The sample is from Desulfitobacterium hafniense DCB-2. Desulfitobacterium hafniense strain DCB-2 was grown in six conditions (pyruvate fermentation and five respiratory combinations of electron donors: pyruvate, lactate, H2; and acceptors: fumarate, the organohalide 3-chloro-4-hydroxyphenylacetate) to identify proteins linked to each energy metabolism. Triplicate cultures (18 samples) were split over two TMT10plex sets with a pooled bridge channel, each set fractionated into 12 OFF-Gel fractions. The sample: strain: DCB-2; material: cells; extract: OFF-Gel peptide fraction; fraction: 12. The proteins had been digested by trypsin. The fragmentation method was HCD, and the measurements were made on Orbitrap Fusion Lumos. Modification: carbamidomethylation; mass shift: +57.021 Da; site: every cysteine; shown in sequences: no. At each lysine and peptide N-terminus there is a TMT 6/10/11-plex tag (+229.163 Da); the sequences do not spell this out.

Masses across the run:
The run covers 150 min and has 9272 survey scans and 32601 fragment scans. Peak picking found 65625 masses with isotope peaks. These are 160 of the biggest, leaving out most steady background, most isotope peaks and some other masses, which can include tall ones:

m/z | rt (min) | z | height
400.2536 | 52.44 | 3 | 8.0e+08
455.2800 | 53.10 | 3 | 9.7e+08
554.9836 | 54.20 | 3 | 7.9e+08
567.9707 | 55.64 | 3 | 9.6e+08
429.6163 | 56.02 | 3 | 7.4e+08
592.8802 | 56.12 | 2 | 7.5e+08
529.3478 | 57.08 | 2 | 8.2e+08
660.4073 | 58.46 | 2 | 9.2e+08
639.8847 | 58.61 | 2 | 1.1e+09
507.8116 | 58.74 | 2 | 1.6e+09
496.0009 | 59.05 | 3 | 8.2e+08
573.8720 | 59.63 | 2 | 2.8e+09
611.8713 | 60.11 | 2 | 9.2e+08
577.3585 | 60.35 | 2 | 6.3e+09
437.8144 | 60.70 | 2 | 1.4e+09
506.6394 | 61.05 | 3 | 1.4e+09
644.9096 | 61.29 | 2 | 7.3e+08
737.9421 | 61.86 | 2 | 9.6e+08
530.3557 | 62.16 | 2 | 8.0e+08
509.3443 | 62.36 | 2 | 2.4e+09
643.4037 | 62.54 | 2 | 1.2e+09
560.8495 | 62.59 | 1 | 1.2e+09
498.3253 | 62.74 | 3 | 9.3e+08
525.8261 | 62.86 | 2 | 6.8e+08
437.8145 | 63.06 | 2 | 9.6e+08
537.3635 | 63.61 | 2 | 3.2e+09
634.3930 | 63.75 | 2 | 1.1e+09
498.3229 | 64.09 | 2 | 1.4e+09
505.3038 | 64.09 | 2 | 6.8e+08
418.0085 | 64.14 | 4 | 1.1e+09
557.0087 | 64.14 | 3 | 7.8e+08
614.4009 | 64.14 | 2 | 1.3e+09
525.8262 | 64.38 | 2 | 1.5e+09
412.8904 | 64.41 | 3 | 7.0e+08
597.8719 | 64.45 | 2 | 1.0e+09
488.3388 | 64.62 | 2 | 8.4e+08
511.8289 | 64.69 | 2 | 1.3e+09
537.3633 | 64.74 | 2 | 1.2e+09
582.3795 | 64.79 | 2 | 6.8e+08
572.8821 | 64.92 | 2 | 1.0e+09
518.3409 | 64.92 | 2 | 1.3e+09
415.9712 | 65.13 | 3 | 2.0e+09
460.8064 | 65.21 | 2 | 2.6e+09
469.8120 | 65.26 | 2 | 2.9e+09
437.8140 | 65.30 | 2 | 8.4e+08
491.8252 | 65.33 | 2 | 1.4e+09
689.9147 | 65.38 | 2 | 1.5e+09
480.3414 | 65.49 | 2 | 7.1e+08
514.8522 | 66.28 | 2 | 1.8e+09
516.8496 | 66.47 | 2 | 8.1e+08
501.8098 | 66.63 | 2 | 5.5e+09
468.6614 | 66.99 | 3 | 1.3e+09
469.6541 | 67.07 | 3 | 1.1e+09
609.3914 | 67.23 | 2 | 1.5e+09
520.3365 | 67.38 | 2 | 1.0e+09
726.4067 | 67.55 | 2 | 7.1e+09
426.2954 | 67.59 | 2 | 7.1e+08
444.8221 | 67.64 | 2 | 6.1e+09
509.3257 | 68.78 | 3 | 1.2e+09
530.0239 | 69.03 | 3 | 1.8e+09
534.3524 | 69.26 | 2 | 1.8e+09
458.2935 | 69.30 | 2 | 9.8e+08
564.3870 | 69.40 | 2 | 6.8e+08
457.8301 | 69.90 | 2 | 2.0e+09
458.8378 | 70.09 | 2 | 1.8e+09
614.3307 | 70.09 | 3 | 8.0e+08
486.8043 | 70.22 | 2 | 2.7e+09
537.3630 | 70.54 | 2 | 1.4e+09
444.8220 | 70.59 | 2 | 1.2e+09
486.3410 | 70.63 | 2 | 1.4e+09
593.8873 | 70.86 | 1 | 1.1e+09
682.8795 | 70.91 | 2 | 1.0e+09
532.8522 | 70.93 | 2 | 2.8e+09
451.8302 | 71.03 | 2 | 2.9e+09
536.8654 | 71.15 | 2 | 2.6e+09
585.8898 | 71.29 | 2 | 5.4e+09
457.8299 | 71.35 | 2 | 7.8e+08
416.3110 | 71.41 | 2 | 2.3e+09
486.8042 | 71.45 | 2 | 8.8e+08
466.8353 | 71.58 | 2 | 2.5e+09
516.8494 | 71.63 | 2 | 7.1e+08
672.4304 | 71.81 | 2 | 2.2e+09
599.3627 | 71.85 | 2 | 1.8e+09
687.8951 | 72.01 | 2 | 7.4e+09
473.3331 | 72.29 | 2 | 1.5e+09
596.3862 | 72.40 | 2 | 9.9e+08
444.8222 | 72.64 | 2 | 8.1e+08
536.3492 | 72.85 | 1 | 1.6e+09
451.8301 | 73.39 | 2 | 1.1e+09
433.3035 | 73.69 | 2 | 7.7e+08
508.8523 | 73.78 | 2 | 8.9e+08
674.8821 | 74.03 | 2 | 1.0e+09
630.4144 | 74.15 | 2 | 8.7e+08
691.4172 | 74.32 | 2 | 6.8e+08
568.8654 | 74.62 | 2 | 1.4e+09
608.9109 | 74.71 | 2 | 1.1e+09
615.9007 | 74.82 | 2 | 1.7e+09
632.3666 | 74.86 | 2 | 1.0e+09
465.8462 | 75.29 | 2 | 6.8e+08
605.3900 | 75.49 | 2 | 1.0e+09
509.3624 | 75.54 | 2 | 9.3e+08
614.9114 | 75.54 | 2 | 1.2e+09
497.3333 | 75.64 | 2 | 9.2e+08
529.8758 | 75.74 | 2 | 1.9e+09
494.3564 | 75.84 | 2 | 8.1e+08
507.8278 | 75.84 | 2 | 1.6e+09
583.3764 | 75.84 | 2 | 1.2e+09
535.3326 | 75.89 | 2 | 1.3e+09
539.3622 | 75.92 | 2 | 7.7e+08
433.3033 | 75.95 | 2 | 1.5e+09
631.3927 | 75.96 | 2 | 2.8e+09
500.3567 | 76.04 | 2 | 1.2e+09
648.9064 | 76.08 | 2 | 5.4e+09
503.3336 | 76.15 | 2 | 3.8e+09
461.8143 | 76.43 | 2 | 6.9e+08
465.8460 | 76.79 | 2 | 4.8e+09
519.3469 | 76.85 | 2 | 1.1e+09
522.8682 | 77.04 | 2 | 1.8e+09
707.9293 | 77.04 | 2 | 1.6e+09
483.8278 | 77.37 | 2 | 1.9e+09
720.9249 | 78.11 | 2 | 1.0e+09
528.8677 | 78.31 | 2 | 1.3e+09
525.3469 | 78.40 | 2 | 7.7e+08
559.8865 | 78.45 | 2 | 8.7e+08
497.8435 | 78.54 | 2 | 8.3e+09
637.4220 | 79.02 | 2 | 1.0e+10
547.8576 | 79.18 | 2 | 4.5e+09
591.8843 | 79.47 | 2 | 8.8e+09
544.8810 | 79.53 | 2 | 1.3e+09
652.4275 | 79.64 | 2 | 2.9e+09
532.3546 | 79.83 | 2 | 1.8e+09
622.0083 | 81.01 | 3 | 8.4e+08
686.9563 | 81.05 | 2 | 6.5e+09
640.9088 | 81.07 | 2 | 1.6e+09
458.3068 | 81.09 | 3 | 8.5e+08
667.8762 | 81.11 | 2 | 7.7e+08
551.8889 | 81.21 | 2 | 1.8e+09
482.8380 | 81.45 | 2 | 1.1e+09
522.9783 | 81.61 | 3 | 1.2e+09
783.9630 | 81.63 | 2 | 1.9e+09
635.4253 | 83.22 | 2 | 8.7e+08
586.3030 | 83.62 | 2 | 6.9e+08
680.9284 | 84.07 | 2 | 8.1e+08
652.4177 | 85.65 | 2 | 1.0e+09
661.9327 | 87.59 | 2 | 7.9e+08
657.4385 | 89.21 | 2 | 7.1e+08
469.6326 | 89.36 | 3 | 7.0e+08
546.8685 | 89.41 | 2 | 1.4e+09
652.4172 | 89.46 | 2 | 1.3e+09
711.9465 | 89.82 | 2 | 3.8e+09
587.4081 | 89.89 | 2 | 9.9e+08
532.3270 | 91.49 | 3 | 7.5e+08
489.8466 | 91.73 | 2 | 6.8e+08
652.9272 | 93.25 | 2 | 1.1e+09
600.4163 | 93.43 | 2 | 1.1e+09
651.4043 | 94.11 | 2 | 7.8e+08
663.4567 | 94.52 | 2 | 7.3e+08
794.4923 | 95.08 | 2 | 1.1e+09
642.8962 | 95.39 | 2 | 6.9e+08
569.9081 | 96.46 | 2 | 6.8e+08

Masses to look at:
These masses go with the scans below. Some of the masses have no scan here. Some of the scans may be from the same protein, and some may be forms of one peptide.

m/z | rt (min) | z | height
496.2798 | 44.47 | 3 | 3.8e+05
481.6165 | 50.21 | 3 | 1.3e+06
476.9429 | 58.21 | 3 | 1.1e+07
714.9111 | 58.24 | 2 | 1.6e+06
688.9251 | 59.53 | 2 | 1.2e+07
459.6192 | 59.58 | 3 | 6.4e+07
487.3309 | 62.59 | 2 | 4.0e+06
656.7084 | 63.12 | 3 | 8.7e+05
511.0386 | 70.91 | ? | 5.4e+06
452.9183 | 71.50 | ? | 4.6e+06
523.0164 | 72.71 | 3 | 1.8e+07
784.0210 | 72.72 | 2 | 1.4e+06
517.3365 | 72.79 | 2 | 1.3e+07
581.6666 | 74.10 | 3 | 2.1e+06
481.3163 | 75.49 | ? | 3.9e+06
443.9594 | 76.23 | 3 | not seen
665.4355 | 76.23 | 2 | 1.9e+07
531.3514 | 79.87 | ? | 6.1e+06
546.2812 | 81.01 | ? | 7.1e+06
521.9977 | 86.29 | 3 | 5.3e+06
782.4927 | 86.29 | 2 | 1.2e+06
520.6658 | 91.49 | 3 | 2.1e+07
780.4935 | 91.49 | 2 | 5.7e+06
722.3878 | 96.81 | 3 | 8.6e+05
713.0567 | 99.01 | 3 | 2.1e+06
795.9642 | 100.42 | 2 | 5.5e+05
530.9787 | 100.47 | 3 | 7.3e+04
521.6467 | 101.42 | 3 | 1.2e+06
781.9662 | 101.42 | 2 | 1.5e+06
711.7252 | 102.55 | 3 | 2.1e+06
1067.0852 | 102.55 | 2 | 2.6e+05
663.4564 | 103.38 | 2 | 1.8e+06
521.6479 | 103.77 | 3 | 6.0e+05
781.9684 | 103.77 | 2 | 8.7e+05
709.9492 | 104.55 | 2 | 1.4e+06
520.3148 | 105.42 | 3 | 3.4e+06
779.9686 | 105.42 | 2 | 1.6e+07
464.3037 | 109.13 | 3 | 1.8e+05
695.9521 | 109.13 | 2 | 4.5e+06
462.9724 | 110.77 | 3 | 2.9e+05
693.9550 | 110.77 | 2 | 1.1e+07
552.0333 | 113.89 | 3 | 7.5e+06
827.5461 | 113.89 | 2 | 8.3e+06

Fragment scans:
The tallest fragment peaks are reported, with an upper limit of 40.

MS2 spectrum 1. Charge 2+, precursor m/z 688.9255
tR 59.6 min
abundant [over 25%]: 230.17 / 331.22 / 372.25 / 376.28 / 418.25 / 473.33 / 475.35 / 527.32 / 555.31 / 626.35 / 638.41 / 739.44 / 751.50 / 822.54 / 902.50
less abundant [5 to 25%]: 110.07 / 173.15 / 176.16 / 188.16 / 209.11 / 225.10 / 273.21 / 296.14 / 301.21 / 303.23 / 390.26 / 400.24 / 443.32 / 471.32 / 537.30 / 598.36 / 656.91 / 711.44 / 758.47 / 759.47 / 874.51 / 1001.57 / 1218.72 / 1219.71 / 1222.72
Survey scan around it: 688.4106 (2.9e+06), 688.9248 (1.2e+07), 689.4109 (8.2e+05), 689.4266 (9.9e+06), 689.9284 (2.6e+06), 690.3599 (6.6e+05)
Leading candidate: TSHAIYVK - 99%
From: Isoleucine--tRNA ligase (ileS, B8FT35)
Peak labels:
ion	m/z
imm H	110.07
int. HA	209.11
int. SH	225.10
tag ion	230.17
int. SHA	296.14
a1	303.23
b1	331.22
y1	376.28
a2	390.26
b2-H2O	400.24
b2	418.25
y2	475.35
a3	527.32
b3-H2O	537.30
b3	555.31
a4	598.36
b4	626.35
y3	638.41
a5	711.44
b5	739.44
y4	751.50
y5	822.54
a6	874.51
b6	902.50
b7	1001.57

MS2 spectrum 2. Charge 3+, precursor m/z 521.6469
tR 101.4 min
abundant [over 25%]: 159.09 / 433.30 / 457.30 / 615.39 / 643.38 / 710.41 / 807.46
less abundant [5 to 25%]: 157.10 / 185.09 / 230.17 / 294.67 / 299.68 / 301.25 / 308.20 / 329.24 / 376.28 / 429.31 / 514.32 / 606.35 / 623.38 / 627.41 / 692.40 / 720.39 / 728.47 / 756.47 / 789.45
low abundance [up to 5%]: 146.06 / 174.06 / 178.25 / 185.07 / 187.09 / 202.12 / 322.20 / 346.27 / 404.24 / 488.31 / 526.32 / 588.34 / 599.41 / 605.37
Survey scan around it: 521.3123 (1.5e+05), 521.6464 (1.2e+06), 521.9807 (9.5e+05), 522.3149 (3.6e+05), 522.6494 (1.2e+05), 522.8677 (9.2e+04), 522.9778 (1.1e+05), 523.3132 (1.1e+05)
Leading candidate: VQWIPSW[Trp->Kynurenin]GK - 90%
From: Isoleucine--tRNA ligase (ileS, B8FT35)
Peak labels:
ion	m/z
int. PS-CO	157.10
imm W	159.09
int. PS	185.09
tag ion	230.17
a1	301.25
b1	329.24
y1	376.28
y5++	404.24
a2	429.31
y2	433.30
b2	457.30
y3-H2O	605.37
y3-NH3	606.35
a3	615.39
y3	623.38
b3	643.38
y4-H2O	692.40
y4	710.41
a4	728.47
b4	756.47
y5-H2O	789.45
y5	807.46

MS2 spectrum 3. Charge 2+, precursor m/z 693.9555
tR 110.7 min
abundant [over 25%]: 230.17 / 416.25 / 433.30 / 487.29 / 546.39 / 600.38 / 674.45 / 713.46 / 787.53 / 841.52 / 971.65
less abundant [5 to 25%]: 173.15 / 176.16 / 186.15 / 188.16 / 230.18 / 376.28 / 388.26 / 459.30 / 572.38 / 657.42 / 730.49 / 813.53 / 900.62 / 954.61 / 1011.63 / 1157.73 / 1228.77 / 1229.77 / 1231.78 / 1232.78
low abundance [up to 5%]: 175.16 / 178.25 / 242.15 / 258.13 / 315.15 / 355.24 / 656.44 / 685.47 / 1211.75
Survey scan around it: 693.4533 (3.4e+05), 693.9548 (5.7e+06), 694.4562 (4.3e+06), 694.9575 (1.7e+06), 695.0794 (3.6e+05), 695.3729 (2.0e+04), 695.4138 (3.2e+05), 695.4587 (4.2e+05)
Leading candidate: WALLQLGK - 99%
From: Isoleucine--tRNA ligase (ileS, B8FT35)
Peak labels:
ion	m/z
tag ion	230.17
int. LQ	242.15
int. LLQ	355.24
y1	376.28
a1	388.26
b1	416.25
y2	433.30
a2	459.30
b2	487.29
y3	546.39
a3	572.38
b3	600.38
y4-H2O	656.44
y4-NH3	657.42
y4	674.45
a4	685.47
b4	713.46
y5	787.53
a5	813.53
b5	841.52
y6	900.62
b6	954.61
y7	971.65
b7	1011.63

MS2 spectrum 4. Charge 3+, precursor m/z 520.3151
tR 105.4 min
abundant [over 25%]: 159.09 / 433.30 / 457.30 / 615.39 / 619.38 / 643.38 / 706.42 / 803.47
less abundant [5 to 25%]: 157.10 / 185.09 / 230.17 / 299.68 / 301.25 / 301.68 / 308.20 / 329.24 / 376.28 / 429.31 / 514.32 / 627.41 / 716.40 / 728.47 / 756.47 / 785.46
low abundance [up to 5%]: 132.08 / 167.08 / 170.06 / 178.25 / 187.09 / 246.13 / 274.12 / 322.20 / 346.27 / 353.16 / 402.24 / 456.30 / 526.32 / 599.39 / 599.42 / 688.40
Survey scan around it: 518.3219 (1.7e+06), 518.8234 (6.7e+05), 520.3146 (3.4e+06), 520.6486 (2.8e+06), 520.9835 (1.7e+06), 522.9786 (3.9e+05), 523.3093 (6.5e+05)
Compared with scan 2, this peptide measures about 4.00 Da lighter. The peaks in common include scan 2's b1, b2, b3, b4, y1 and y2. Moved by the same mass, divided by the ion's charge: that scan's y3 to 619.38, y4 to 706.42, y5 to 803.47, y5++ to 402.24.
Leading candidate: VQWIPSWGK - 99%
From: Isoleucine--tRNA ligase (ileS, B8FT35)
Peak labels:
ion	m/z
int. PS-CO	157.10
imm W	159.09
int. PS-H2O	167.08
int. PS	185.09
tag ion	230.17
int. SW-CO	246.13
int. SW	274.12
a1	301.25
y3-NH3++	301.68
b1	329.24
y1	376.28
y5++	402.24
a2	429.31
y2	433.30
b2	457.30
a3	615.39
y3	619.38
b3	643.38
y4-H2O	688.40
y4	706.42
a4	728.47
b4	756.47
y5-H2O	785.46
y5	803.47

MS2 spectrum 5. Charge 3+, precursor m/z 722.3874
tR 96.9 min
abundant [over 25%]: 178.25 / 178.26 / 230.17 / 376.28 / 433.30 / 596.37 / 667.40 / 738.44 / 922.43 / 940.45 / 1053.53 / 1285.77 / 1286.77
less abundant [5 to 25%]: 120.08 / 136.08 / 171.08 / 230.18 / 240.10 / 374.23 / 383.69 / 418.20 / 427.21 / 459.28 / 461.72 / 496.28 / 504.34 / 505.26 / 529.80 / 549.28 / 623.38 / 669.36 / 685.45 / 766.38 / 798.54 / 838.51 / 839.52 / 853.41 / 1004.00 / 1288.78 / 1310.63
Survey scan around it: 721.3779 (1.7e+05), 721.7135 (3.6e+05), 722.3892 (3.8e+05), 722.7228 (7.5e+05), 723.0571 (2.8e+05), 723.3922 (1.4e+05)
Leading candidate: GW[Dioxidation]FNSSLSTSVAAYGK - 90%
From: Isoleucine--tRNA ligase (ileS, B8FT35)
Peak labels:
ion	m/z
imm F	120.08
imm Y	136.08
tag ion	230.17
y1	376.28
y2	433.30
b2	505.26
y3	596.37
y4	667.40
y5	738.44
b4	766.38
b5	853.41
b6-H2O	922.43
b6	940.45
b7	1053.53
b10-H2O	1310.63

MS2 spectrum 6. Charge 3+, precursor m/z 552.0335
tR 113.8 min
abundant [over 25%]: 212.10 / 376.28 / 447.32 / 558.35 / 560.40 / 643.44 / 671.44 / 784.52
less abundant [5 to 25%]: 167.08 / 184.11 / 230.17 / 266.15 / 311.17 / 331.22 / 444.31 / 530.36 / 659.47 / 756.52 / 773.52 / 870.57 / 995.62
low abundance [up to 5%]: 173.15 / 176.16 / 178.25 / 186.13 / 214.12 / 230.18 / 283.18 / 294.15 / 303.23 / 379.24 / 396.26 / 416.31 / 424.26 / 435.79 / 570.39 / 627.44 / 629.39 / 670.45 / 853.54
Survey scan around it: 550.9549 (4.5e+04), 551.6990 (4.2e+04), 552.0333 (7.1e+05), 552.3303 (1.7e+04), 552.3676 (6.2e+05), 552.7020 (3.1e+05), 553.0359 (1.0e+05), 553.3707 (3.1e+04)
Leading candidate: TLNLLPNVLAK - 99%
From: D-amino-acid transaminase (Dhaf_4429, B8FVN2)
Peak labels:
ion	m/z
int. PN-CO	184.11
int. NV-CO	186.13
int. PN	212.10
int. NV	214.12
tag ion	230.17
a1	303.23
int. PNV	311.17
b1	331.22
y1	376.28
a2	416.31
int. LPNV	424.26
y6++	435.79
b2	444.31
y2	447.32
a3	530.36
b3	558.35
y3	560.40
a4	643.44
y4	659.47
b4	671.44
a5	756.52
y5	773.52
b5	784.52
y6-NH3	853.54
y6	870.57
b7	995.62

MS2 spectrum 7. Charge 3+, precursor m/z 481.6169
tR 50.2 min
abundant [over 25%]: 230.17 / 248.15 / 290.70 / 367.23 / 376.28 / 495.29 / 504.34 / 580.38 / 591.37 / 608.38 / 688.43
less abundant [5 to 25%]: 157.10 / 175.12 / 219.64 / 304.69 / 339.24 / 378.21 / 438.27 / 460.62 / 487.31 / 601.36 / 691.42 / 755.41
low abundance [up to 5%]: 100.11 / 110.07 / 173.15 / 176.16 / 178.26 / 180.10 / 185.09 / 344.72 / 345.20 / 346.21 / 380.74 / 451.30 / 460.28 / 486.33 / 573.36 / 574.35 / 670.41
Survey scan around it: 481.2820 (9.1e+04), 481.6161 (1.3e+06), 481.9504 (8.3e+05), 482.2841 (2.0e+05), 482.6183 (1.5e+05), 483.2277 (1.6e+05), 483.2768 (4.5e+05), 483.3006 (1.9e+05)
Leading candidate: HAGLM[Oxidation]PSQK - 99%
From: DEAD/DEAH box helicase domain protein (Dhaf_3073, B8G035)
Peak labels:
ion	m/z
imm H	110.07
int. PS-CO	157.10
int. PS	185.09
b2++	219.64
tag ion	230.17
b3++	248.15
b4++	304.69
a1	339.24
y4++	344.72
b1	367.23
y1	376.28
b5++	378.21
b2	438.27
p-CH4SO+++	460.28
y2-H2O	486.33
y2-NH3	487.31
b3	495.29
y2	504.34
y3-H2O	573.36
y3-NH3	574.35
a4	580.38
y3	591.37
b4	608.38
y4-H2O	670.41
y4	688.43
b5-CH4SO	691.42
b5	755.41

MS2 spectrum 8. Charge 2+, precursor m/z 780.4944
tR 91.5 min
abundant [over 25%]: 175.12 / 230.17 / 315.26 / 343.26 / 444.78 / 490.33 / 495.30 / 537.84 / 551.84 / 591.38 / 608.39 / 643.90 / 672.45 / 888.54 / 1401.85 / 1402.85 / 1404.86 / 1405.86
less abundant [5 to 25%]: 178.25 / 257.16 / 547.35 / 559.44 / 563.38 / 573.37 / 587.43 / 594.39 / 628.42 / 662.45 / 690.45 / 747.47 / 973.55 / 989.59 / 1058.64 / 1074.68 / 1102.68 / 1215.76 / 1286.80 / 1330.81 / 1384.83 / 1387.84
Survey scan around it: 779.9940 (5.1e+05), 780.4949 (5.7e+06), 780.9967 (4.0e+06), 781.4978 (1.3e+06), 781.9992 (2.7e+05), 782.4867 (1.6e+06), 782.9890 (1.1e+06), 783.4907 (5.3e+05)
Leading candidate: KWDTLLAVR - 99%
From: Isoleucine--tRNA ligase (ileS, B8FT35)
Peak labels:
ion	m/z
y1	175.12
tag ion	230.17
y2-NH3	257.16
b4++	495.30
b5++	551.84
a1	559.44
b1	587.43
b6++	608.39
b7++	643.90
y6	672.45
b3	888.54
y8	973.55
b4	989.59
a5	1074.68
b5	1102.68
b6	1215.76
b7	1286.80

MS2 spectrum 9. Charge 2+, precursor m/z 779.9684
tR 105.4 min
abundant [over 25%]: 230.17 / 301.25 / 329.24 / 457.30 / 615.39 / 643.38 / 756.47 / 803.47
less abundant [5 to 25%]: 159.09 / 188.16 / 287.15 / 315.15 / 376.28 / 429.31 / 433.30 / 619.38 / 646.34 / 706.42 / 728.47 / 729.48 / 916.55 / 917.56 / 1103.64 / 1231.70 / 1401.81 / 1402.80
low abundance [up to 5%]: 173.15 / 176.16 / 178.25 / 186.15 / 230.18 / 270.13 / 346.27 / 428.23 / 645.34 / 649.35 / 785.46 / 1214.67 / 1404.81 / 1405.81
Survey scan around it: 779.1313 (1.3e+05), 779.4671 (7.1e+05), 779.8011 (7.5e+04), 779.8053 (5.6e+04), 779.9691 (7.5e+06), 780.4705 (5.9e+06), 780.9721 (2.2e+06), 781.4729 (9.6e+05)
The same neutral mass as scan 4, at another charge and at about the same time. The peaks in common include that scan's b2, b3, b4, y1, y2, y3, y4 and y5.
Leading candidate: VQWIPSWGK - 99%
From: Isoleucine--tRNA ligase (ileS, B8FT35)
Peak labels:
ion	m/z
imm W	159.09
tag ion	230.17
int. QW-CO	287.15
a1	301.25
int. QW	315.15
b1	329.24
y1	376.28
int. QWI	428.23
a2	429.31
y2	433.30
b2	457.30
a3	615.39
y3	619.38
b3	643.38
y4	706.42
a4	728.47
b4	756.47
y5-H2O	785.46
y5	803.47
y6	916.55

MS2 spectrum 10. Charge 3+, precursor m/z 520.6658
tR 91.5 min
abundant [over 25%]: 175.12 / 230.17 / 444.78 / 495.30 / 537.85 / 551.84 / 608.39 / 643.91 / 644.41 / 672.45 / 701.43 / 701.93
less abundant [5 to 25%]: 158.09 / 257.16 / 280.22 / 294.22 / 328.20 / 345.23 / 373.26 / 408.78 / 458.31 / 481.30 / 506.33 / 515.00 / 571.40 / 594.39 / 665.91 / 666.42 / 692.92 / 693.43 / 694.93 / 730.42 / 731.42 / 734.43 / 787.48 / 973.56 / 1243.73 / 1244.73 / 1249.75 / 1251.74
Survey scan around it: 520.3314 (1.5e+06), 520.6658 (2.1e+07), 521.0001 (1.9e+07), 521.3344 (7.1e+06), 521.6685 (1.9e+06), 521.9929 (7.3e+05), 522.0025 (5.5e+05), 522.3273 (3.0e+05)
The same neutral mass as scan 8, at another charge and at about the same time. Shared peaks include scan 8's b4++, b5++, b6++, b7++, y1, y6 and y8.
Leading candidate: KWDTLLAVR - 99%
From: Isoleucine--tRNA ligase (ileS, B8FT35)
Peak labels:
ion	m/z
y1-NH3	158.09
y1	175.12
tag ion	230.17
y2-NH3	257.16
b1++	294.22
y3-NH3	328.20
y3	345.23
b3++	444.78
y4	458.31
b4++	495.30
b5++	551.84
y5	571.40
b6++	608.39
b7++	643.91
b7++ 13C	644.41
y6	672.45
y7	787.48
y8	973.56

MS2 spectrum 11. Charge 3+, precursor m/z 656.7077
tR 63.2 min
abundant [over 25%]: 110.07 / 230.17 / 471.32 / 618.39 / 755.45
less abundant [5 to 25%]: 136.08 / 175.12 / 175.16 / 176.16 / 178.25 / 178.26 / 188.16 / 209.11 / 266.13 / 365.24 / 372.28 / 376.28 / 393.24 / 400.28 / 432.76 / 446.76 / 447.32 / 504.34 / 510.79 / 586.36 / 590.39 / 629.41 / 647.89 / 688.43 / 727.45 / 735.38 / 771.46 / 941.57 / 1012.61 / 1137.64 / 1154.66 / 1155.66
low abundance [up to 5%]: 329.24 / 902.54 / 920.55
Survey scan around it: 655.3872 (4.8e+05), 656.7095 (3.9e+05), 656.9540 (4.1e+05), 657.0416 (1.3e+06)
Compared with scan 7, the neutral mass is about 525.27 Da heavier. Recurring here: that scan's y1, y2 and y4. Shifted by that mass, divided by the ion's charge: scan 7's b3++ to 510.79 (b8++ here).
Leading candidate: GIAFHHAGLM[Oxidation]PSQK - 99%
From: DEAD/DEAH box helicase domain protein (Dhaf_3073, B8G035)
Peak labels:
ion	m/z
imm H	110.07
tag ion	230.17
int. HAG	266.13
a2	372.28
y1	376.28
b2	400.28
b6++	446.76
b3	471.32
y2	504.34
b8++	510.79
a4	590.39
b4	618.39
y4	688.43
a5	727.45
b5	755.45
y5-CH4SO	771.46
y7-CH4SO	941.57
y8-CH4SO	1012.61

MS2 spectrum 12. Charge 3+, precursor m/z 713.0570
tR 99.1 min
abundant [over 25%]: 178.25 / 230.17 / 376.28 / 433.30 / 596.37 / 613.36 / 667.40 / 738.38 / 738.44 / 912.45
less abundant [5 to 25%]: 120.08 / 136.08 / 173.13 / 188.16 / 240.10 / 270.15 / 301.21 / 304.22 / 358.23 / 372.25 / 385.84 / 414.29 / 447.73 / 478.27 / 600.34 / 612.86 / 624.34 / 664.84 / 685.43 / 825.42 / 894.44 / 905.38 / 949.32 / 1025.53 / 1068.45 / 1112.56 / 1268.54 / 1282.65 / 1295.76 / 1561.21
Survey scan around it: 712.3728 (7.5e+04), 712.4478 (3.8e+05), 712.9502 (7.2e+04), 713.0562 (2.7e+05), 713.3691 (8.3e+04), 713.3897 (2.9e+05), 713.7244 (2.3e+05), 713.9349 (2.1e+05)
Relative to scan 5, the neutral mass is about 27.99 Da lighter. Recurring here: that scan's y1, y2, y3, y4 and y5. Shifted by that mass: that scan's b4 to 738.38, b5 to 825.42, b6 to 912.45, b7 to 1025.53.
Leading candidate: GW[Trp->Kynurenin]FNSSLSTSVAAYGK - 85%
From: Isoleucine--tRNA ligase (ileS, B8FT35)
Peak labels:
ion	m/z
imm F	120.08
imm Y	136.08
tag ion	230.17
y1	376.28
y2	433.30
y3	596.37
y10++	613.36
b3	624.34
y4	667.40
b4	738.38
y5	738.44
b5	825.42
b6-H2O	894.44
b6	912.45
b7	1025.53
b8	1112.56
b10-H2O	1282.65

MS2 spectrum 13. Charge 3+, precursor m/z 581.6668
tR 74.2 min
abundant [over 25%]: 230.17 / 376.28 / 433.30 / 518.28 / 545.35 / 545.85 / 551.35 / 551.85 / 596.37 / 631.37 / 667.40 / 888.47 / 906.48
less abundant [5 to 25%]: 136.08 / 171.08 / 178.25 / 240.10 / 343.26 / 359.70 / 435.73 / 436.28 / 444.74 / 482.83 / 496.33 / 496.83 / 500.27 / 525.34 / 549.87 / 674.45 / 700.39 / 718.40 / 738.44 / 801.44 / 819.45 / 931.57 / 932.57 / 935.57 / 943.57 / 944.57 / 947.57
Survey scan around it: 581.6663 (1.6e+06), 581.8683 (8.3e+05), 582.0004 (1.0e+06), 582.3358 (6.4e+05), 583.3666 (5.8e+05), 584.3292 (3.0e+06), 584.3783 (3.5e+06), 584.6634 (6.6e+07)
Against scan 12, the neutral mass is about 394.17 Da lighter. Recurring here: scan 12's y1, y2, y3, y4 and y5. Moved by the same mass: scan 12's b6 to 518.28 (b3 here), b7 to 631.37 (b4 here), b8 to 718.40 (b5 here).
Leading candidate: NSSLSTSVAAYGK - 99%
From: Isoleucine--tRNA ligase (ileS, B8FT35)
Peak labels:
ion	m/z
imm Y	136.08
tag ion	230.17
y1	376.28
y2	433.30
b3-H2O	500.27
b3	518.28
y3	596.37
b4	631.37
y4	667.40
y12++	700.39
b5	718.40
y5	738.44
b6-H2O	801.44
b6	819.45
b7-H2O	888.47
b7	906.48

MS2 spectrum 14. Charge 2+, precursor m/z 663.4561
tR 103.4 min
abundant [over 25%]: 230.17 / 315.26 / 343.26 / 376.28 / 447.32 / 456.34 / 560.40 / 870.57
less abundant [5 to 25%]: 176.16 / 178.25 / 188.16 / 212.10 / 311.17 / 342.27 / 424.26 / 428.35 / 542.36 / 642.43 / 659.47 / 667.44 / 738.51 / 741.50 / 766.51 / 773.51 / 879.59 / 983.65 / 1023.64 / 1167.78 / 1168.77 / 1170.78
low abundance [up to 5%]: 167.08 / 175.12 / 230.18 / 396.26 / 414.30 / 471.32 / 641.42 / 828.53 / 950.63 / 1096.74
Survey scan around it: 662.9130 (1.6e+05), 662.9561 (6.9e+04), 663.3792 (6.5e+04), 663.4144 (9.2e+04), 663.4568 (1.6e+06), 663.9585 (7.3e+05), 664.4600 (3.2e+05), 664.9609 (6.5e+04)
Compared with scan 6, the neutral mass is about 328.18 Da lighter. Recurring here: scan 6's y1, y2, y3, y4, y5 and y6. Shifted by that mass: that scan's b4 to 343.26 (b1 here), b5 to 456.34 (b2 here), b7 to 667.44 (b4 here).
Leading candidate: LLPNVLAK - 99%
From: D-amino-acid transaminase (Dhaf_4429, B8FVN2)
Peak labels:
ion	m/z
int. PN	212.10
tag ion	230.17
int. PNV	311.17
a1	315.26
b1	343.26
y1	376.28
int. LPNV	424.26
a2	428.35
y2	447.32
b2	456.34
y3	560.40
y4	659.47
b4	667.44
a5	738.51
b5	766.51
y5	773.51
y6	870.57
b6	879.59
b7	950.63
y7	983.65

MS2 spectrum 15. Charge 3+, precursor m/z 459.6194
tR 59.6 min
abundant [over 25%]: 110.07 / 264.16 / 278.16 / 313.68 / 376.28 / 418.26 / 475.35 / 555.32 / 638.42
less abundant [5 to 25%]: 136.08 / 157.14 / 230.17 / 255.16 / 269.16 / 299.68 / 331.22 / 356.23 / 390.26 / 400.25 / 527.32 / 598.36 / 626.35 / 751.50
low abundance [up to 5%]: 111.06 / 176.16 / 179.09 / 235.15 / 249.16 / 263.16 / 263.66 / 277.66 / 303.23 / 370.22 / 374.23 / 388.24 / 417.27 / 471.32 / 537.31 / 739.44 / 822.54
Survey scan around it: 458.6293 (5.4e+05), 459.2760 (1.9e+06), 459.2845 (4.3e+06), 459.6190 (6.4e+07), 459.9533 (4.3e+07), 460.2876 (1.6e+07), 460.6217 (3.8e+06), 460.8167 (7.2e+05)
Same neutral mass as scan 1, in a different charge state and at about the same time. Shared peaks include that scan's b3, b4, b5, y1, y2, y3, y4 and y5.
Leading candidate: TSHAIYVK - 99%
From: Isoleucine--tRNA ligase (ileS, B8FT35)
Peak labels:
ion	m/z
imm H	110.07
imm Y	136.08
tag ion	230.17
b3-H2O++	269.16
b3++	278.16
a1	303.23
b4++	313.68
b1	331.22
b5++	370.22
y1	376.28
a2	390.26
b2-H2O	400.25
b2	418.26
y2	475.35
a3	527.32
b3-H2O	537.31
b3	555.32
a4	598.36
b4	626.35
y3	638.42
b5	739.44
y4	751.50
y5	822.54

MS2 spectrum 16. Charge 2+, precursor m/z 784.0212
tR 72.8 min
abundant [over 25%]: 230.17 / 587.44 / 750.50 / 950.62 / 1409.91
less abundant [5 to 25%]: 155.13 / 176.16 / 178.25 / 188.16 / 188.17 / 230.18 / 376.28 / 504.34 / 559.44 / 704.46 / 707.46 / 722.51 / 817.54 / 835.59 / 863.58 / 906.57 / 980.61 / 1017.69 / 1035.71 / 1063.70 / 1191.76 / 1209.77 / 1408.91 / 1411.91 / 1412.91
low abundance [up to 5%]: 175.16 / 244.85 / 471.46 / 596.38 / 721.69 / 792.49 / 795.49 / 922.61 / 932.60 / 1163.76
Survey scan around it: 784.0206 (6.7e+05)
Leading candidate: KYISIQK - 99%
From: Isoleucine--tRNA ligase (ileS, B8FT35)
Peak labels:
ion	m/z
tag ion	230.17
y1	376.28
y2	504.34
a1	559.44
b1	587.44
y4	704.46
a2	722.51
b2	750.50
y5	817.54
a3	835.59
b3	863.58
b4-H2O	932.60
b4	950.62
y6	980.61
a5	1035.71
b5	1063.70
a6	1163.76
b6	1191.76

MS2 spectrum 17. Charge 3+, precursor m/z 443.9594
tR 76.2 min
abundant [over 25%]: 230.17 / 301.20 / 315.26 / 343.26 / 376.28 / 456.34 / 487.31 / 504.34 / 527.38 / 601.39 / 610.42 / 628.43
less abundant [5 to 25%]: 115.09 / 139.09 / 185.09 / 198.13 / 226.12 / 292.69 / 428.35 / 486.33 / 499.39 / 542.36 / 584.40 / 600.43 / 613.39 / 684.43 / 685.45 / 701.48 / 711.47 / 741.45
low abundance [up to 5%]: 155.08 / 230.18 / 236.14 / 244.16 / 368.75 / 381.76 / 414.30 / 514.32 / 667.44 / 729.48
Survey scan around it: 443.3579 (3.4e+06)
Leading candidate: LLATTPQK - 99%
From: DEAD/DEAH box helicase domain protein (Dhaf_3073, B8G035)
Peak labels:
ion	m/z
int. PQ-CO	198.13
int. PQ	226.12
tag ion	230.17
y2-NH3++	244.16
y3-NH3++	292.69
y3++	301.20
a1	315.26
b1	343.26
y1	376.28
a2	428.35
b2	456.34
y2-H2O	486.33
y2-NH3	487.31
a3	499.39
y2	504.34
b3	527.38
a4	600.43
y3	601.39
b4-H2O	610.42
b4	628.43
y4-H2O	684.43
a5	701.48
b5-H2O	711.47
b5	729.48

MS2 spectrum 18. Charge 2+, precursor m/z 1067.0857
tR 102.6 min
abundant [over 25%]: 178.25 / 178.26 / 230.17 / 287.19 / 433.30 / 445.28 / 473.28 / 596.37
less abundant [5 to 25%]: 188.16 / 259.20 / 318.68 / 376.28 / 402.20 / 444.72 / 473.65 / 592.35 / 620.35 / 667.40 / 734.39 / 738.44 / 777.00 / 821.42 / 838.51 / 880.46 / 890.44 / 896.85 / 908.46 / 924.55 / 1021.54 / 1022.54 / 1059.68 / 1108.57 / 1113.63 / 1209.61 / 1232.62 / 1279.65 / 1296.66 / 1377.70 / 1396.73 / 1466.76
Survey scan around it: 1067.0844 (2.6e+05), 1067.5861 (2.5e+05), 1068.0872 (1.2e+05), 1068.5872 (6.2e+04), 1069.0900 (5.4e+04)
Relative to scan 12, this peptide measures about 3.99 Da lighter. Recurring here: scan 12's y1, y2, y3, y4 and y5. Shifted by that mass: scan 12's b3 to 620.35, b4 to 734.39, b5 to 821.42, b6 to 908.46, b7 to 1021.54.
Leading candidate: GWFNSSLSTSVAAYGK - 99%
From: Isoleucine--tRNA ligase (ileS, B8FT35)
Peak labels:
ion	m/z
tag ion	230.17
a1	259.20
b1	287.19
y1	376.28
int. NSSL	402.20
y2	433.30
a2	445.28
b2	473.28
a3	592.35
y3	596.37
b3	620.35
y4	667.40
b4	734.39
y5	738.44
b5	821.42
a6	880.46
b6-H2O	890.44
b6	908.46
y7	924.55
b7	1021.54
b8	1108.57
b10	1296.66
b12	1466.76

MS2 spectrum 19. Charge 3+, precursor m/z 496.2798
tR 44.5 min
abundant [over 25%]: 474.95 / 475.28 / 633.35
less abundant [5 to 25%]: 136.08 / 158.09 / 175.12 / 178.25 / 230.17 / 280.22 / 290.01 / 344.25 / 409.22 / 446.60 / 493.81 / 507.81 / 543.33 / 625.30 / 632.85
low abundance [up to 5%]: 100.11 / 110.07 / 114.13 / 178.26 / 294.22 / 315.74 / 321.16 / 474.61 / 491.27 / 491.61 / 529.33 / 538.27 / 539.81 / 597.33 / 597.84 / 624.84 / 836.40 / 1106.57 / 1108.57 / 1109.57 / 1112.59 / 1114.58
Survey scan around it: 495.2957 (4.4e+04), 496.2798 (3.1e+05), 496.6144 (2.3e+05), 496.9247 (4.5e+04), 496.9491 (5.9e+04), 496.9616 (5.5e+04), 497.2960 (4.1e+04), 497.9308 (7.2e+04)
Leading candidate: KQM[Oxidation]SEAYR - 99%
From: Isoleucine--tRNA ligase (ileS, B8FT35)
Peak labels:
ion	m/z
imm Y	136.08
y1-NH3	158.09
y1	175.12
tag ion	230.17
b1++	294.22
y2-NH3	321.16
y3	409.22
p-CH4SO+++	474.95
b4++	475.28
y4	538.27
b5++	539.81
y5	625.30
y7-CH4SO	836.40

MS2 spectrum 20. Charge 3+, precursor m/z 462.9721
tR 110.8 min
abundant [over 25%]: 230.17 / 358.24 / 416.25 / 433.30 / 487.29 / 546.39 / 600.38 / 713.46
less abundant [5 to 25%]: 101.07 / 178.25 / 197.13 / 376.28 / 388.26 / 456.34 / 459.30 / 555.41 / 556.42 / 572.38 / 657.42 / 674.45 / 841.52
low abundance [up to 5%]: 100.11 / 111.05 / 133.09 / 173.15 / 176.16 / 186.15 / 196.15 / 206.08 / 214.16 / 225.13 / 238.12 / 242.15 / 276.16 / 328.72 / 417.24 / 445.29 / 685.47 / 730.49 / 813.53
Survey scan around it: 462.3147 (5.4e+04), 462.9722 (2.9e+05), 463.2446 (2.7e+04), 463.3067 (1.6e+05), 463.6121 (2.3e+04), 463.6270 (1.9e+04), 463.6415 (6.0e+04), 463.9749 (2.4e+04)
The same neutral mass as scan 3, at another charge and at about the same time. Shared peaks include that scan's b2, b3, b4, b5, y1, y2, y3 and y4.
Leading candidate: WALLQLGK - 99%
From: Isoleucine--tRNA ligase (ileS, B8FT35)
Peak labels:
ion	m/z
imm Q	101.07
int. LQ-CO	214.16
tag ion	230.17
int. LQ	242.15
y1	376.28
a1	388.26
b1	416.25
y2	433.30
a2	459.30
b2	487.29
y3	546.39
a3	572.38
b3	600.38
y4-NH3	657.42
y4	674.45
a4	685.47
b4	713.46
a5	813.53
b5	841.52

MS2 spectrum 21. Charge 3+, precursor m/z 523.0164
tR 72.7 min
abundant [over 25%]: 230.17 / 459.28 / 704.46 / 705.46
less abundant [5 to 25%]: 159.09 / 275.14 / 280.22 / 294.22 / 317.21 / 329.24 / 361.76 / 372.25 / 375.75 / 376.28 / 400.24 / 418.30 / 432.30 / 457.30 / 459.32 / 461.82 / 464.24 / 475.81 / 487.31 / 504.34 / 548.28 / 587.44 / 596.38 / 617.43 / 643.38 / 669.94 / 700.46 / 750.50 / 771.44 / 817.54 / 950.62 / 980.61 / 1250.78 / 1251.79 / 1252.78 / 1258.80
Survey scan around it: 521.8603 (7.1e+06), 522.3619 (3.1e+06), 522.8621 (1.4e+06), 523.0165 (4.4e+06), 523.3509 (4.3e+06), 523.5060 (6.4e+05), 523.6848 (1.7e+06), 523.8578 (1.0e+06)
Same neutral mass as scan 16, at another charge and at about the same time. Recurring here: scan 16's b1, b2, b4, y1, y2, y4, y5 and y6.
Leading candidate: KYISIQK - 99%
From: Isoleucine--tRNA ligase (ileS, B8FT35)
Peak labels:
ion	m/z
tag ion	230.17
b1++	294.22
b2++	375.75
y1	376.28
b3++	432.30
b4++	475.81
y2-NH3	487.31
y2	504.34
b1	587.44
b6++	596.38
y3	617.43
y4	704.46
b2	750.50
y5	817.54
b4	950.62
y6	980.61

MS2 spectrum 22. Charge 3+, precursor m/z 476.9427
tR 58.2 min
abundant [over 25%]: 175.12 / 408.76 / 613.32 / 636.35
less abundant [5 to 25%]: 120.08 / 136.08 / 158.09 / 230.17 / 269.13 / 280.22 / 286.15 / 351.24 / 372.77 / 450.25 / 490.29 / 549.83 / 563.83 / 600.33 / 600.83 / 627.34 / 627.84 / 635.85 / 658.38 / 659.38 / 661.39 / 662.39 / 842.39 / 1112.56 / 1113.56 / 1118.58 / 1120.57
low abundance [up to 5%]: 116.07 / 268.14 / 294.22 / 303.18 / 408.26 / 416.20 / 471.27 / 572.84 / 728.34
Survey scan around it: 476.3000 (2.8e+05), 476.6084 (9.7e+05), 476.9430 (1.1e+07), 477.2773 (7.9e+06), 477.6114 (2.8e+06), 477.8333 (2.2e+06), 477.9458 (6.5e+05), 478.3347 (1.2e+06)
Leading candidate: KNDYFQR - 99%
From: DEAD/DEAH box helicase domain protein (Dhaf_3073, B8G035)
Peak labels:
ion	m/z
imm F	120.08
imm Y	136.08
y1-NH3	158.09
y1	175.12
tag ion	230.17
y2-NH3	286.15
b1++	294.22
y2	303.18
b2++	351.24
b3++	408.76
y3	450.25
p-NH3+++	471.27
b4++	490.29
b5++	563.83
y4	613.32
y5	728.34
y6	842.39

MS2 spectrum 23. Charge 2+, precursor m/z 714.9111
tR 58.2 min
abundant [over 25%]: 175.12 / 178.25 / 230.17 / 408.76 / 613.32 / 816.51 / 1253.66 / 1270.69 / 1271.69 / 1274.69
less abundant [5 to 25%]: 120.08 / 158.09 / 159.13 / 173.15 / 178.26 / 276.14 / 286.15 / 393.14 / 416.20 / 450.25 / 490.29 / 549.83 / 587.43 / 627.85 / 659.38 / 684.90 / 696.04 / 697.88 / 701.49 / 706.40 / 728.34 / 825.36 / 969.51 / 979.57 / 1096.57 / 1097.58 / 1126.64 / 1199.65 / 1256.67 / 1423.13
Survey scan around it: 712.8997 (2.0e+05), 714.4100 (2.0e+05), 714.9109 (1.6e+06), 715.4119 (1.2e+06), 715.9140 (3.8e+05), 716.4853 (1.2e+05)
Same neutral mass as scan 22, in a different charge state and at about the same time. The peaks in common include that scan's b4++, y1, y3, y4 and y5.
Leading candidate: KNDYFQR - 99%
From: DEAD/DEAH box helicase domain protein (Dhaf_3073, B8G035)
Peak labels:
ion	m/z
imm F	120.08
y1-NH3	158.09
y1	175.12
tag ion	230.17
y2-NH3	286.15
int. NDY	393.14
y3	450.25
b4++	490.29
b1	587.43
y4	613.32
b6++	627.85
p-NH3++	706.40
y5	728.34
b3	816.51
y6-NH3	825.36
b4	979.57
b5	1126.64

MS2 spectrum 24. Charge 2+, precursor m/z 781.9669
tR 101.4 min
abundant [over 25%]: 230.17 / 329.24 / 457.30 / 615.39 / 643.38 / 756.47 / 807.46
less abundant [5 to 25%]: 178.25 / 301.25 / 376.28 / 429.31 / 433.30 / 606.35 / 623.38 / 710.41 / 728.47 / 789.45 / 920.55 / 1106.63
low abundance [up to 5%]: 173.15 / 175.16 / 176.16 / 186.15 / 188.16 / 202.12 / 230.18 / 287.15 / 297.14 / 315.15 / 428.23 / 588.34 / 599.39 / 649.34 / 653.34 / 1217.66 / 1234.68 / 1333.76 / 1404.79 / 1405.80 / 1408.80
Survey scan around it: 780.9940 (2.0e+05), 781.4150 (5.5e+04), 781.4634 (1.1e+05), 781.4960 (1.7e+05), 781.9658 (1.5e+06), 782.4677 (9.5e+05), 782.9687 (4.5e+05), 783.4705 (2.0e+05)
Same neutral mass as scan 2, at another charge and at about the same time. Recurring here: that scan's b2, b3, b4, y1, y2, y3, y4 and y5.
Leading candidate: VQWIPSW[Trp->Kynurenin]GK - 90%
From: Isoleucine--tRNA ligase (ileS, B8FT35)
Peak labels:
ion	m/z
tag ion	230.17
int. QW-CO	287.15
a1	301.25
int. QW	315.15
b1	329.24
y1	376.28
int. QWI	428.23
a2	429.31
y2	433.30
b2	457.30
y3-NH3	606.35
a3	615.39
y3	623.38
b3	643.38
y4	710.41
a4	728.47
b4	756.47
y5-H2O	789.45
y5	807.46
y6	920.55
y7	1106.63
y8-NH3	1217.66
y8	1234.68

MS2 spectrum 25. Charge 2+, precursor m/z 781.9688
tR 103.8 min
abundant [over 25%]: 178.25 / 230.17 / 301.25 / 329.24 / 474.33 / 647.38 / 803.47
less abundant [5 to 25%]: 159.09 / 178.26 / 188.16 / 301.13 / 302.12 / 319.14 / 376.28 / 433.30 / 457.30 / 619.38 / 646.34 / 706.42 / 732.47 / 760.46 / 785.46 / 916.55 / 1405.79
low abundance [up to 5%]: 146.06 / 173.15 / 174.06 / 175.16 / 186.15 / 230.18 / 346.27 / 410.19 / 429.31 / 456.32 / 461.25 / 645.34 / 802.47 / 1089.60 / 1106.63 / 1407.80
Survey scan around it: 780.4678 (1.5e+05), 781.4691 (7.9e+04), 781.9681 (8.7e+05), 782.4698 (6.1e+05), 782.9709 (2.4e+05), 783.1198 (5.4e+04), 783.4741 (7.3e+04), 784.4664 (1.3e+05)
Same precursor as scan 24, but 2 min later. A modification may sit on another residue here, which would move the fragments between the two sites. The peaks in common include scan 24's b1, b2, y1, y2 and y7.
Leading candidate: VQW[Trp->Kynurenin]IPSWGK - 90%
From: Isoleucine--tRNA ligase (ileS, B8FT35)
Peak labels:
ion	m/z
imm W	159.09
tag ion	230.17
a1	301.25
int. QW[Trp->Kynurenin]	319.14
b1	329.24
y1	376.28
a2	429.31
y2	433.30
b2	457.30
y3	619.38
b3	647.38
y4	706.42
a4	732.47
b4	760.46
y5-H2O	785.46
y5	803.47
y6	916.55
y7-NH3	1089.60
y7	1106.63

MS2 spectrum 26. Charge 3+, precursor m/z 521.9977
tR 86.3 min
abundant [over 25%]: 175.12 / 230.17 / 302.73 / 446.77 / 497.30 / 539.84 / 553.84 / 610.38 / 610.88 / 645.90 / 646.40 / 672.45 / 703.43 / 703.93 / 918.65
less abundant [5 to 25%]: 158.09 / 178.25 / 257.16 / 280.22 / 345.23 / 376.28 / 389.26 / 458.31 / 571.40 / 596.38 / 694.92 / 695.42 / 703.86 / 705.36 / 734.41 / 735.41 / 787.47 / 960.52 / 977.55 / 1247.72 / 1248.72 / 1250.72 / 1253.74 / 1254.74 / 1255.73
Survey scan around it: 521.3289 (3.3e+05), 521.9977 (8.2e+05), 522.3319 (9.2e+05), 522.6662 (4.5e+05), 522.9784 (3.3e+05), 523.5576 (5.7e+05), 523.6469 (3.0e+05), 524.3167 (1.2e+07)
Relative to scan 10, this peptide measures about 4.00 Da heavier. Recurring here: that scan's y1, y3, y4, y5, y6 and y7. Shifted by that mass, divided by the ion's charge: scan 10's b3++ to 446.77, b4++ to 497.30, b5++ to 553.84, b6++ to 610.38, b7++ to 645.90.
Leading candidate: KW[Trp->Kynurenin]DTLLAVR - 90%
From: Isoleucine--tRNA ligase (ileS, B8FT35)
Peak labels:
ion	m/z
y1-NH3	158.09
y1	175.12
tag ion	230.17
y2-NH3	257.16
y3	345.23
b2++	389.26
b3++	446.77
y4	458.31
b4++	497.30
b5++	553.84
y5	571.40
b6++	610.38
b6++ 13C	610.88
b7++	645.90
b7++ 13C	646.40
y6	672.45
y7	787.47
y8-NH3	960.52
y8	977.55

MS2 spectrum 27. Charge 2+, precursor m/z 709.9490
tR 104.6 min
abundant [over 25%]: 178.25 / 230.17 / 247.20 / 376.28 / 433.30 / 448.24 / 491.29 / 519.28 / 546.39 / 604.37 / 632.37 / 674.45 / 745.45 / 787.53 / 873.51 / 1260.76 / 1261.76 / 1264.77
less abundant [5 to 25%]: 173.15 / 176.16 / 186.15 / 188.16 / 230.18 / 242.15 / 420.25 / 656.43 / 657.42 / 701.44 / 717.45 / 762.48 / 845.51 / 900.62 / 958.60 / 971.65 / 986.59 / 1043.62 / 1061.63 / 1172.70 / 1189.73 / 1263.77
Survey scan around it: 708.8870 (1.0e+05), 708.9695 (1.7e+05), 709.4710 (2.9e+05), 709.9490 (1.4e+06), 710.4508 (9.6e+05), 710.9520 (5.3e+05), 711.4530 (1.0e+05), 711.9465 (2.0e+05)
Relative to scan 3, this peptide measures about 31.99 Da heavier. The peaks in common include scan 3's y1, y2, y3, y4, y5, y6 and y7. Shifted by that mass: that scan's b1 to 448.24, b2 to 519.28, b3 to 632.37, b4 to 745.45, b5 to 873.51.
Leading candidate: W[Dioxidation]ALLQLGK - 90%
From: Isoleucine--tRNA ligase (ileS, B8FT35)
Peak labels:
ion	m/z
tag ion	230.17
int. LQ	242.15
y1	376.28
a1	420.25
y2	433.30
b1	448.24
a2	491.29
b2	519.28
y3	546.39
a3	604.37
b3	632.37
y4-H2O	656.43
y4-NH3	657.42
y4	674.45
p-NH3++	701.44
a4	717.45
b4	745.45
y5	787.53
a5	845.51
b5	873.51
y6	900.62
a6	958.60
y7	971.65
b6	986.59
b7	1043.62

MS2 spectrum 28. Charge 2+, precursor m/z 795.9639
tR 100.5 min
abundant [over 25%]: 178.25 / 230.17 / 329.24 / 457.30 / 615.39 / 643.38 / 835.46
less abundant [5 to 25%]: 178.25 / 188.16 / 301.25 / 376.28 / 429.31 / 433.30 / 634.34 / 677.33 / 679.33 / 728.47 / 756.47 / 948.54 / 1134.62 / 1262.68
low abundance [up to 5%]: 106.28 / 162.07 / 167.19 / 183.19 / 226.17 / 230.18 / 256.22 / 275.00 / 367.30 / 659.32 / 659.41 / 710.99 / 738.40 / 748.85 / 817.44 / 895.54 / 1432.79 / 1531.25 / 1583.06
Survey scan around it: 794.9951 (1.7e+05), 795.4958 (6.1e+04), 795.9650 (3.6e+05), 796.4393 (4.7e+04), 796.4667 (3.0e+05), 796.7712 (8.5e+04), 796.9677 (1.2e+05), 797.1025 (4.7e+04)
Relative to scan 4, the neutral mass is about 31.99 Da heavier. Recurring here: scan 4's b1, b2, b3, b4, y1 and y2. Moved by the same mass: that scan's y4 to 738.40, y5 to 835.46.
Leading candidate: VQWIPSW[Dioxidation]GK - 90%
From: Isoleucine--tRNA ligase (ileS, B8FT35)
Peak labels:
ion	m/z
tag ion	230.17
a1	301.25
b1	329.24
y1	376.28
a2	429.31
y2	433.30
b2	457.30
a3	615.39
y3-NH3	634.34
b3	643.38
a4	728.47
y4	738.40
b4	756.47
y5-H2O	817.44
y5	835.46
y6	948.54
y7	1134.62
y8	1262.68

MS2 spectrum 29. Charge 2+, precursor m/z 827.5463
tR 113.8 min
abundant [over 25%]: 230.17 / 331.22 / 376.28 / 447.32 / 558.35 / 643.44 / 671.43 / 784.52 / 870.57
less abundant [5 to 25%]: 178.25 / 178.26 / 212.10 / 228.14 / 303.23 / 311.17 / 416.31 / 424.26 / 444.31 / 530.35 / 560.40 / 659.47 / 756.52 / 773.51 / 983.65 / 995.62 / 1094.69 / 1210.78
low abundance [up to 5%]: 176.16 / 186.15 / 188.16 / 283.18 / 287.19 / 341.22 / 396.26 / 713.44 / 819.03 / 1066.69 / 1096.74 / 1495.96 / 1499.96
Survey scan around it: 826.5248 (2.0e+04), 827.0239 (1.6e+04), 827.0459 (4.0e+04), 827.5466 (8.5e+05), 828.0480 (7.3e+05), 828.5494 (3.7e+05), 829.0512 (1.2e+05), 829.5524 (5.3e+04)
The same neutral mass as scan 6, in a different charge state and at about the same time. Shared peaks include scan 6's b5, b7, y1, y2, y3, y4, y5 and y6.
Leading candidate: TLNLLPNVLAK - 99%
From: D-amino-acid transaminase (Dhaf_4429, B8FVN2)
Peak labels:
ion	m/z
int. PN	212.10
int. LN	228.14
tag ion	230.17
a1	303.23
int. PNV	311.17
b1	331.22
int. LNL	341.22
y1	376.28
a2	416.31
int. LPNV	424.26
b2	444.31
y2	447.32
a3	530.35
b3	558.35
y3	560.40
a4	643.44
y4	659.47
b4	671.43
a5	756.52
y5	773.51
b5	784.52
p-NH3++	819.03
y6	870.57
y7	983.65
b7	995.62
a8	1066.69
b8	1094.69
y8	1096.74
y9	1210.78

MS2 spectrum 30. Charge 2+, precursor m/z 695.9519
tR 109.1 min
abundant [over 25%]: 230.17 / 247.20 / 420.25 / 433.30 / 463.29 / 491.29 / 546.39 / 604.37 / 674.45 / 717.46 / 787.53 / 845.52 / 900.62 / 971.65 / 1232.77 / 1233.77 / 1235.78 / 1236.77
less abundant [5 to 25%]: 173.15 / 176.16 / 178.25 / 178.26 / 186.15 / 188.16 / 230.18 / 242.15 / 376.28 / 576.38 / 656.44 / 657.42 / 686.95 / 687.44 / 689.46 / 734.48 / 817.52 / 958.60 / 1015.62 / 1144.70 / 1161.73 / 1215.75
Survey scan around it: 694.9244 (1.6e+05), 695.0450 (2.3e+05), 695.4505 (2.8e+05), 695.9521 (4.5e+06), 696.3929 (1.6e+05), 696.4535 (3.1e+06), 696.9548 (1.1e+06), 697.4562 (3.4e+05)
Compared with scan 3, this peptide measures about 3.99 Da heavier. The peaks in common include scan 3's y1, y2, y3, y4, y5, y6 and y7. Shifted by that mass: scan 3's b1 to 420.25, b2 to 491.29, b3 to 604.37, b4 to 717.46, b5 to 845.52.
Leading candidate: W[Trp->Kynurenin]ALLQLGK - 90%
From: Isoleucine--tRNA ligase (ileS, B8FT35)
Peak labels:
ion	m/z
tag ion	230.17
int. LQ	242.15
y1	376.28
b1	420.25
y2	433.30
a2	463.29
b2	491.29
y3	546.39
a3	576.38
b3	604.37
y4-H2O	656.44
y4-NH3	657.42
y4	674.45
p-H2O++	686.95
p-NH3++	687.44
a4	689.46
b4	717.46
y5	787.53
a5	817.52
b5	845.52
y6	900.62
b6	958.60
y7	971.65
b7	1015.62

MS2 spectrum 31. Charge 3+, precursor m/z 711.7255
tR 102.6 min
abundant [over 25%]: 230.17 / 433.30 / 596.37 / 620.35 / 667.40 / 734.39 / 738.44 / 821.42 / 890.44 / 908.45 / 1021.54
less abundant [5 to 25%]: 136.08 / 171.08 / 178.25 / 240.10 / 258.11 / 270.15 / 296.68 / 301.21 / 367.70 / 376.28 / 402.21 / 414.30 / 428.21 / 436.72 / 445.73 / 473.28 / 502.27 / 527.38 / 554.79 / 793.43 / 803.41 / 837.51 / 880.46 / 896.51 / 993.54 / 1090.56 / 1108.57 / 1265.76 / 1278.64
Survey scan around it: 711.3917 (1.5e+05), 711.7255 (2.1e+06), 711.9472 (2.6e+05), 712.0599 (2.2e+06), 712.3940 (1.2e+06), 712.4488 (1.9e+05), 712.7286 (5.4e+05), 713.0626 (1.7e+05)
Same neutral mass as scan 18, in a different charge state and at about the same time. Recurring here: scan 18's b6, b7, b8, y1, y2, y3, y4 and y5.
Leading candidate: GWFNSSLSTSVAAYGK - 99%
From: Isoleucine--tRNA ligase (ileS, B8FT35)
Peak labels:
ion	m/z
imm Y	136.08
tag ion	230.17
y1	376.28
y2	433.30
b2	473.28
y3	596.37
b3	620.35
y4	667.40
b4	734.39
y5	738.44
a5	793.43
b5-H2O	803.41
b5	821.42
y6	837.51
a6	880.46
b6-H2O	890.44
b6	908.45
a7	993.54
b7	1021.54
b8-H2O	1090.56
b8	1108.57
b10-H2O	1278.64

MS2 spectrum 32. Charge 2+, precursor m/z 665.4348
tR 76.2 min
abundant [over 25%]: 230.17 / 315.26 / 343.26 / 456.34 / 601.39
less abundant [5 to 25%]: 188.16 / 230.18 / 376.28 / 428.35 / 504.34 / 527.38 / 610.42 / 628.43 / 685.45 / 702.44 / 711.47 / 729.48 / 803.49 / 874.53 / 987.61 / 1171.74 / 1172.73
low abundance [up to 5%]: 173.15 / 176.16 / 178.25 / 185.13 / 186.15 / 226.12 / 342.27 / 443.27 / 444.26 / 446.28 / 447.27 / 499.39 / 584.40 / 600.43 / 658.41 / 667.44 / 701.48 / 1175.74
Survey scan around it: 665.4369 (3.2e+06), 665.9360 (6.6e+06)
The same neutral mass as scan 17, in a different charge state and at about the same time. The peaks in common include that scan's b1, b2, b3, b4, b5, y1, y2 and y3.
Leading candidate: LLATTPQK - 99%
From: DEAD/DEAH box helicase domain protein (Dhaf_3073, B8G035)
Peak labels:
ion	m/z
int. LA	185.13
int. PQ	226.12
tag ion	230.17
a1	315.26
b1	343.26
y1	376.28
a2	428.35
b2	456.34
a3	499.39
y2	504.34
b3	527.38
a4	600.43
y3	601.39
b4-H2O	610.42
b4	628.43
a5	701.48
y4	702.44
b5-H2O	711.47
b5	729.48
y5	803.49
y6	874.53
y7	987.61

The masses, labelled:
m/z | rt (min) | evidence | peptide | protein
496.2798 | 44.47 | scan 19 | KQM[Oxidation]SEAYR | ileS
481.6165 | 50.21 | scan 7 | HAGLM[Oxidation]PSQK | DEAD/DEAH box helicase domain protein (B8G035)
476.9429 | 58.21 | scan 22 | KNDYFQR | DEAD/DEAH box helicase domain protein (B8G035)
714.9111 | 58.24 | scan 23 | KNDYFQR | DEAD/DEAH box helicase domain protein (B8G035)
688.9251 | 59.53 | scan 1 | TSHAIYVK | ileS
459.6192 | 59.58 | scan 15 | TSHAIYVK | ileS
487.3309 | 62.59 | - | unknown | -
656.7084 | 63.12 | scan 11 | GIAFHHAGLM[Oxidation]PSQK | DEAD/DEAH box helicase domain protein (B8G035)
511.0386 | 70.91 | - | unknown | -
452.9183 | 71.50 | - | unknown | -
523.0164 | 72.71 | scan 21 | KYISIQK | ileS
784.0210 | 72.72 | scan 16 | KYISIQK | ileS
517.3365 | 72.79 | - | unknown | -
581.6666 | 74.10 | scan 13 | NSSLSTSVAAYGK | ileS
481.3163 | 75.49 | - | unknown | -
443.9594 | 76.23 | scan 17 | LLATTPQK | DEAD/DEAH box helicase domain protein (B8G035)
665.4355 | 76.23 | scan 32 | LLATTPQK | DEAD/DEAH box helicase domain protein (B8G035)
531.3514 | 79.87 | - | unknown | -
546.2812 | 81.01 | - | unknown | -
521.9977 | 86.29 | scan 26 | KW[Trp->Kynurenin]DTLLAVR | ileS
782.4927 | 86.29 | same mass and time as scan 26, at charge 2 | KW[Trp->Kynurenin]DTLLAVR | ileS
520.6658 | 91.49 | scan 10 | KWDTLLAVR | ileS
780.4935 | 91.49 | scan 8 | KWDTLLAVR | ileS
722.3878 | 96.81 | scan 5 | GW[Dioxidation]FNSSLSTSVAAYGK | ileS
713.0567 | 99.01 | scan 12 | GW[Trp->Kynurenin]FNSSLSTSVAAYGK | ileS
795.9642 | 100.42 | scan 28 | VQWIPSW[Dioxidation]GK | ileS
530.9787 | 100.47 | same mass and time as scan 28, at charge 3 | VQWIPSW[Dioxidation]GK | ileS
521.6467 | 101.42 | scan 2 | VQWIPSW[Trp->Kynurenin]GK | ileS
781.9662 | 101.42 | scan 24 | VQWIPSW[Trp->Kynurenin]GK | ileS
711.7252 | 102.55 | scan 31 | GWFNSSLSTSVAAYGK | ileS
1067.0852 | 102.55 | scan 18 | GWFNSSLSTSVAAYGK | ileS
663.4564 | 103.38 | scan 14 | LLPNVLAK | D-amino-acid transaminase (B8FVN2)
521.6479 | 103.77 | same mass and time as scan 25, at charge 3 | VQW[Trp->Kynurenin]IPSWGK | ileS
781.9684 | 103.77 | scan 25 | VQW[Trp->Kynurenin]IPSWGK | ileS
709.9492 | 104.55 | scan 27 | W[Dioxidation]ALLQLGK | ileS
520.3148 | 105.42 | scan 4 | VQWIPSWGK | ileS
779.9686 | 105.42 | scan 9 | VQWIPSWGK | ileS
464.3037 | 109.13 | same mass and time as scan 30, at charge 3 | W[Trp->Kynurenin]ALLQLGK | ileS
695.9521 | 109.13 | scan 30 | W[Trp->Kynurenin]ALLQLGK | ileS
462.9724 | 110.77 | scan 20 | WALLQLGK | ileS
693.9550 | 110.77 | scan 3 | WALLQLGK | ileS
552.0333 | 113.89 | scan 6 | TLNLLPNVLAK | D-amino-acid transaminase (B8FVN2)
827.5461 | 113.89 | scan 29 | TLNLLPNVLAK | D-amino-acid transaminase (B8FVN2)

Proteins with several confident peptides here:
- Scans 1, 2, 3, 4, 5, 8, 9, 10, 12, 13, 15, 16, 18, 19, 20, 21, 24, 25, 26, 27, 28, 30 and 31: 8 peptides of Isoleucine--tRNA ligase (ileS, B8FT35). These scans cover residues 131-137, 205-212, 429-437, 560-575, 638-645, 679-686 and 799-807 of its 922 residues.
- Scans 6, 14 and 29: 2 peptides of D-amino-acid transaminase (Dhaf_4429, B8FVN2). These scans cover residues 151-161 of its 295 residues.
- Scans 7, 11, 17, 22, 23 and 32: 4 peptides of DEAD/DEAH box helicase domain protein (Dhaf_3073, B8G035). These scans cover residues 316-329, 539-546 and 654-660 of its 762 residues.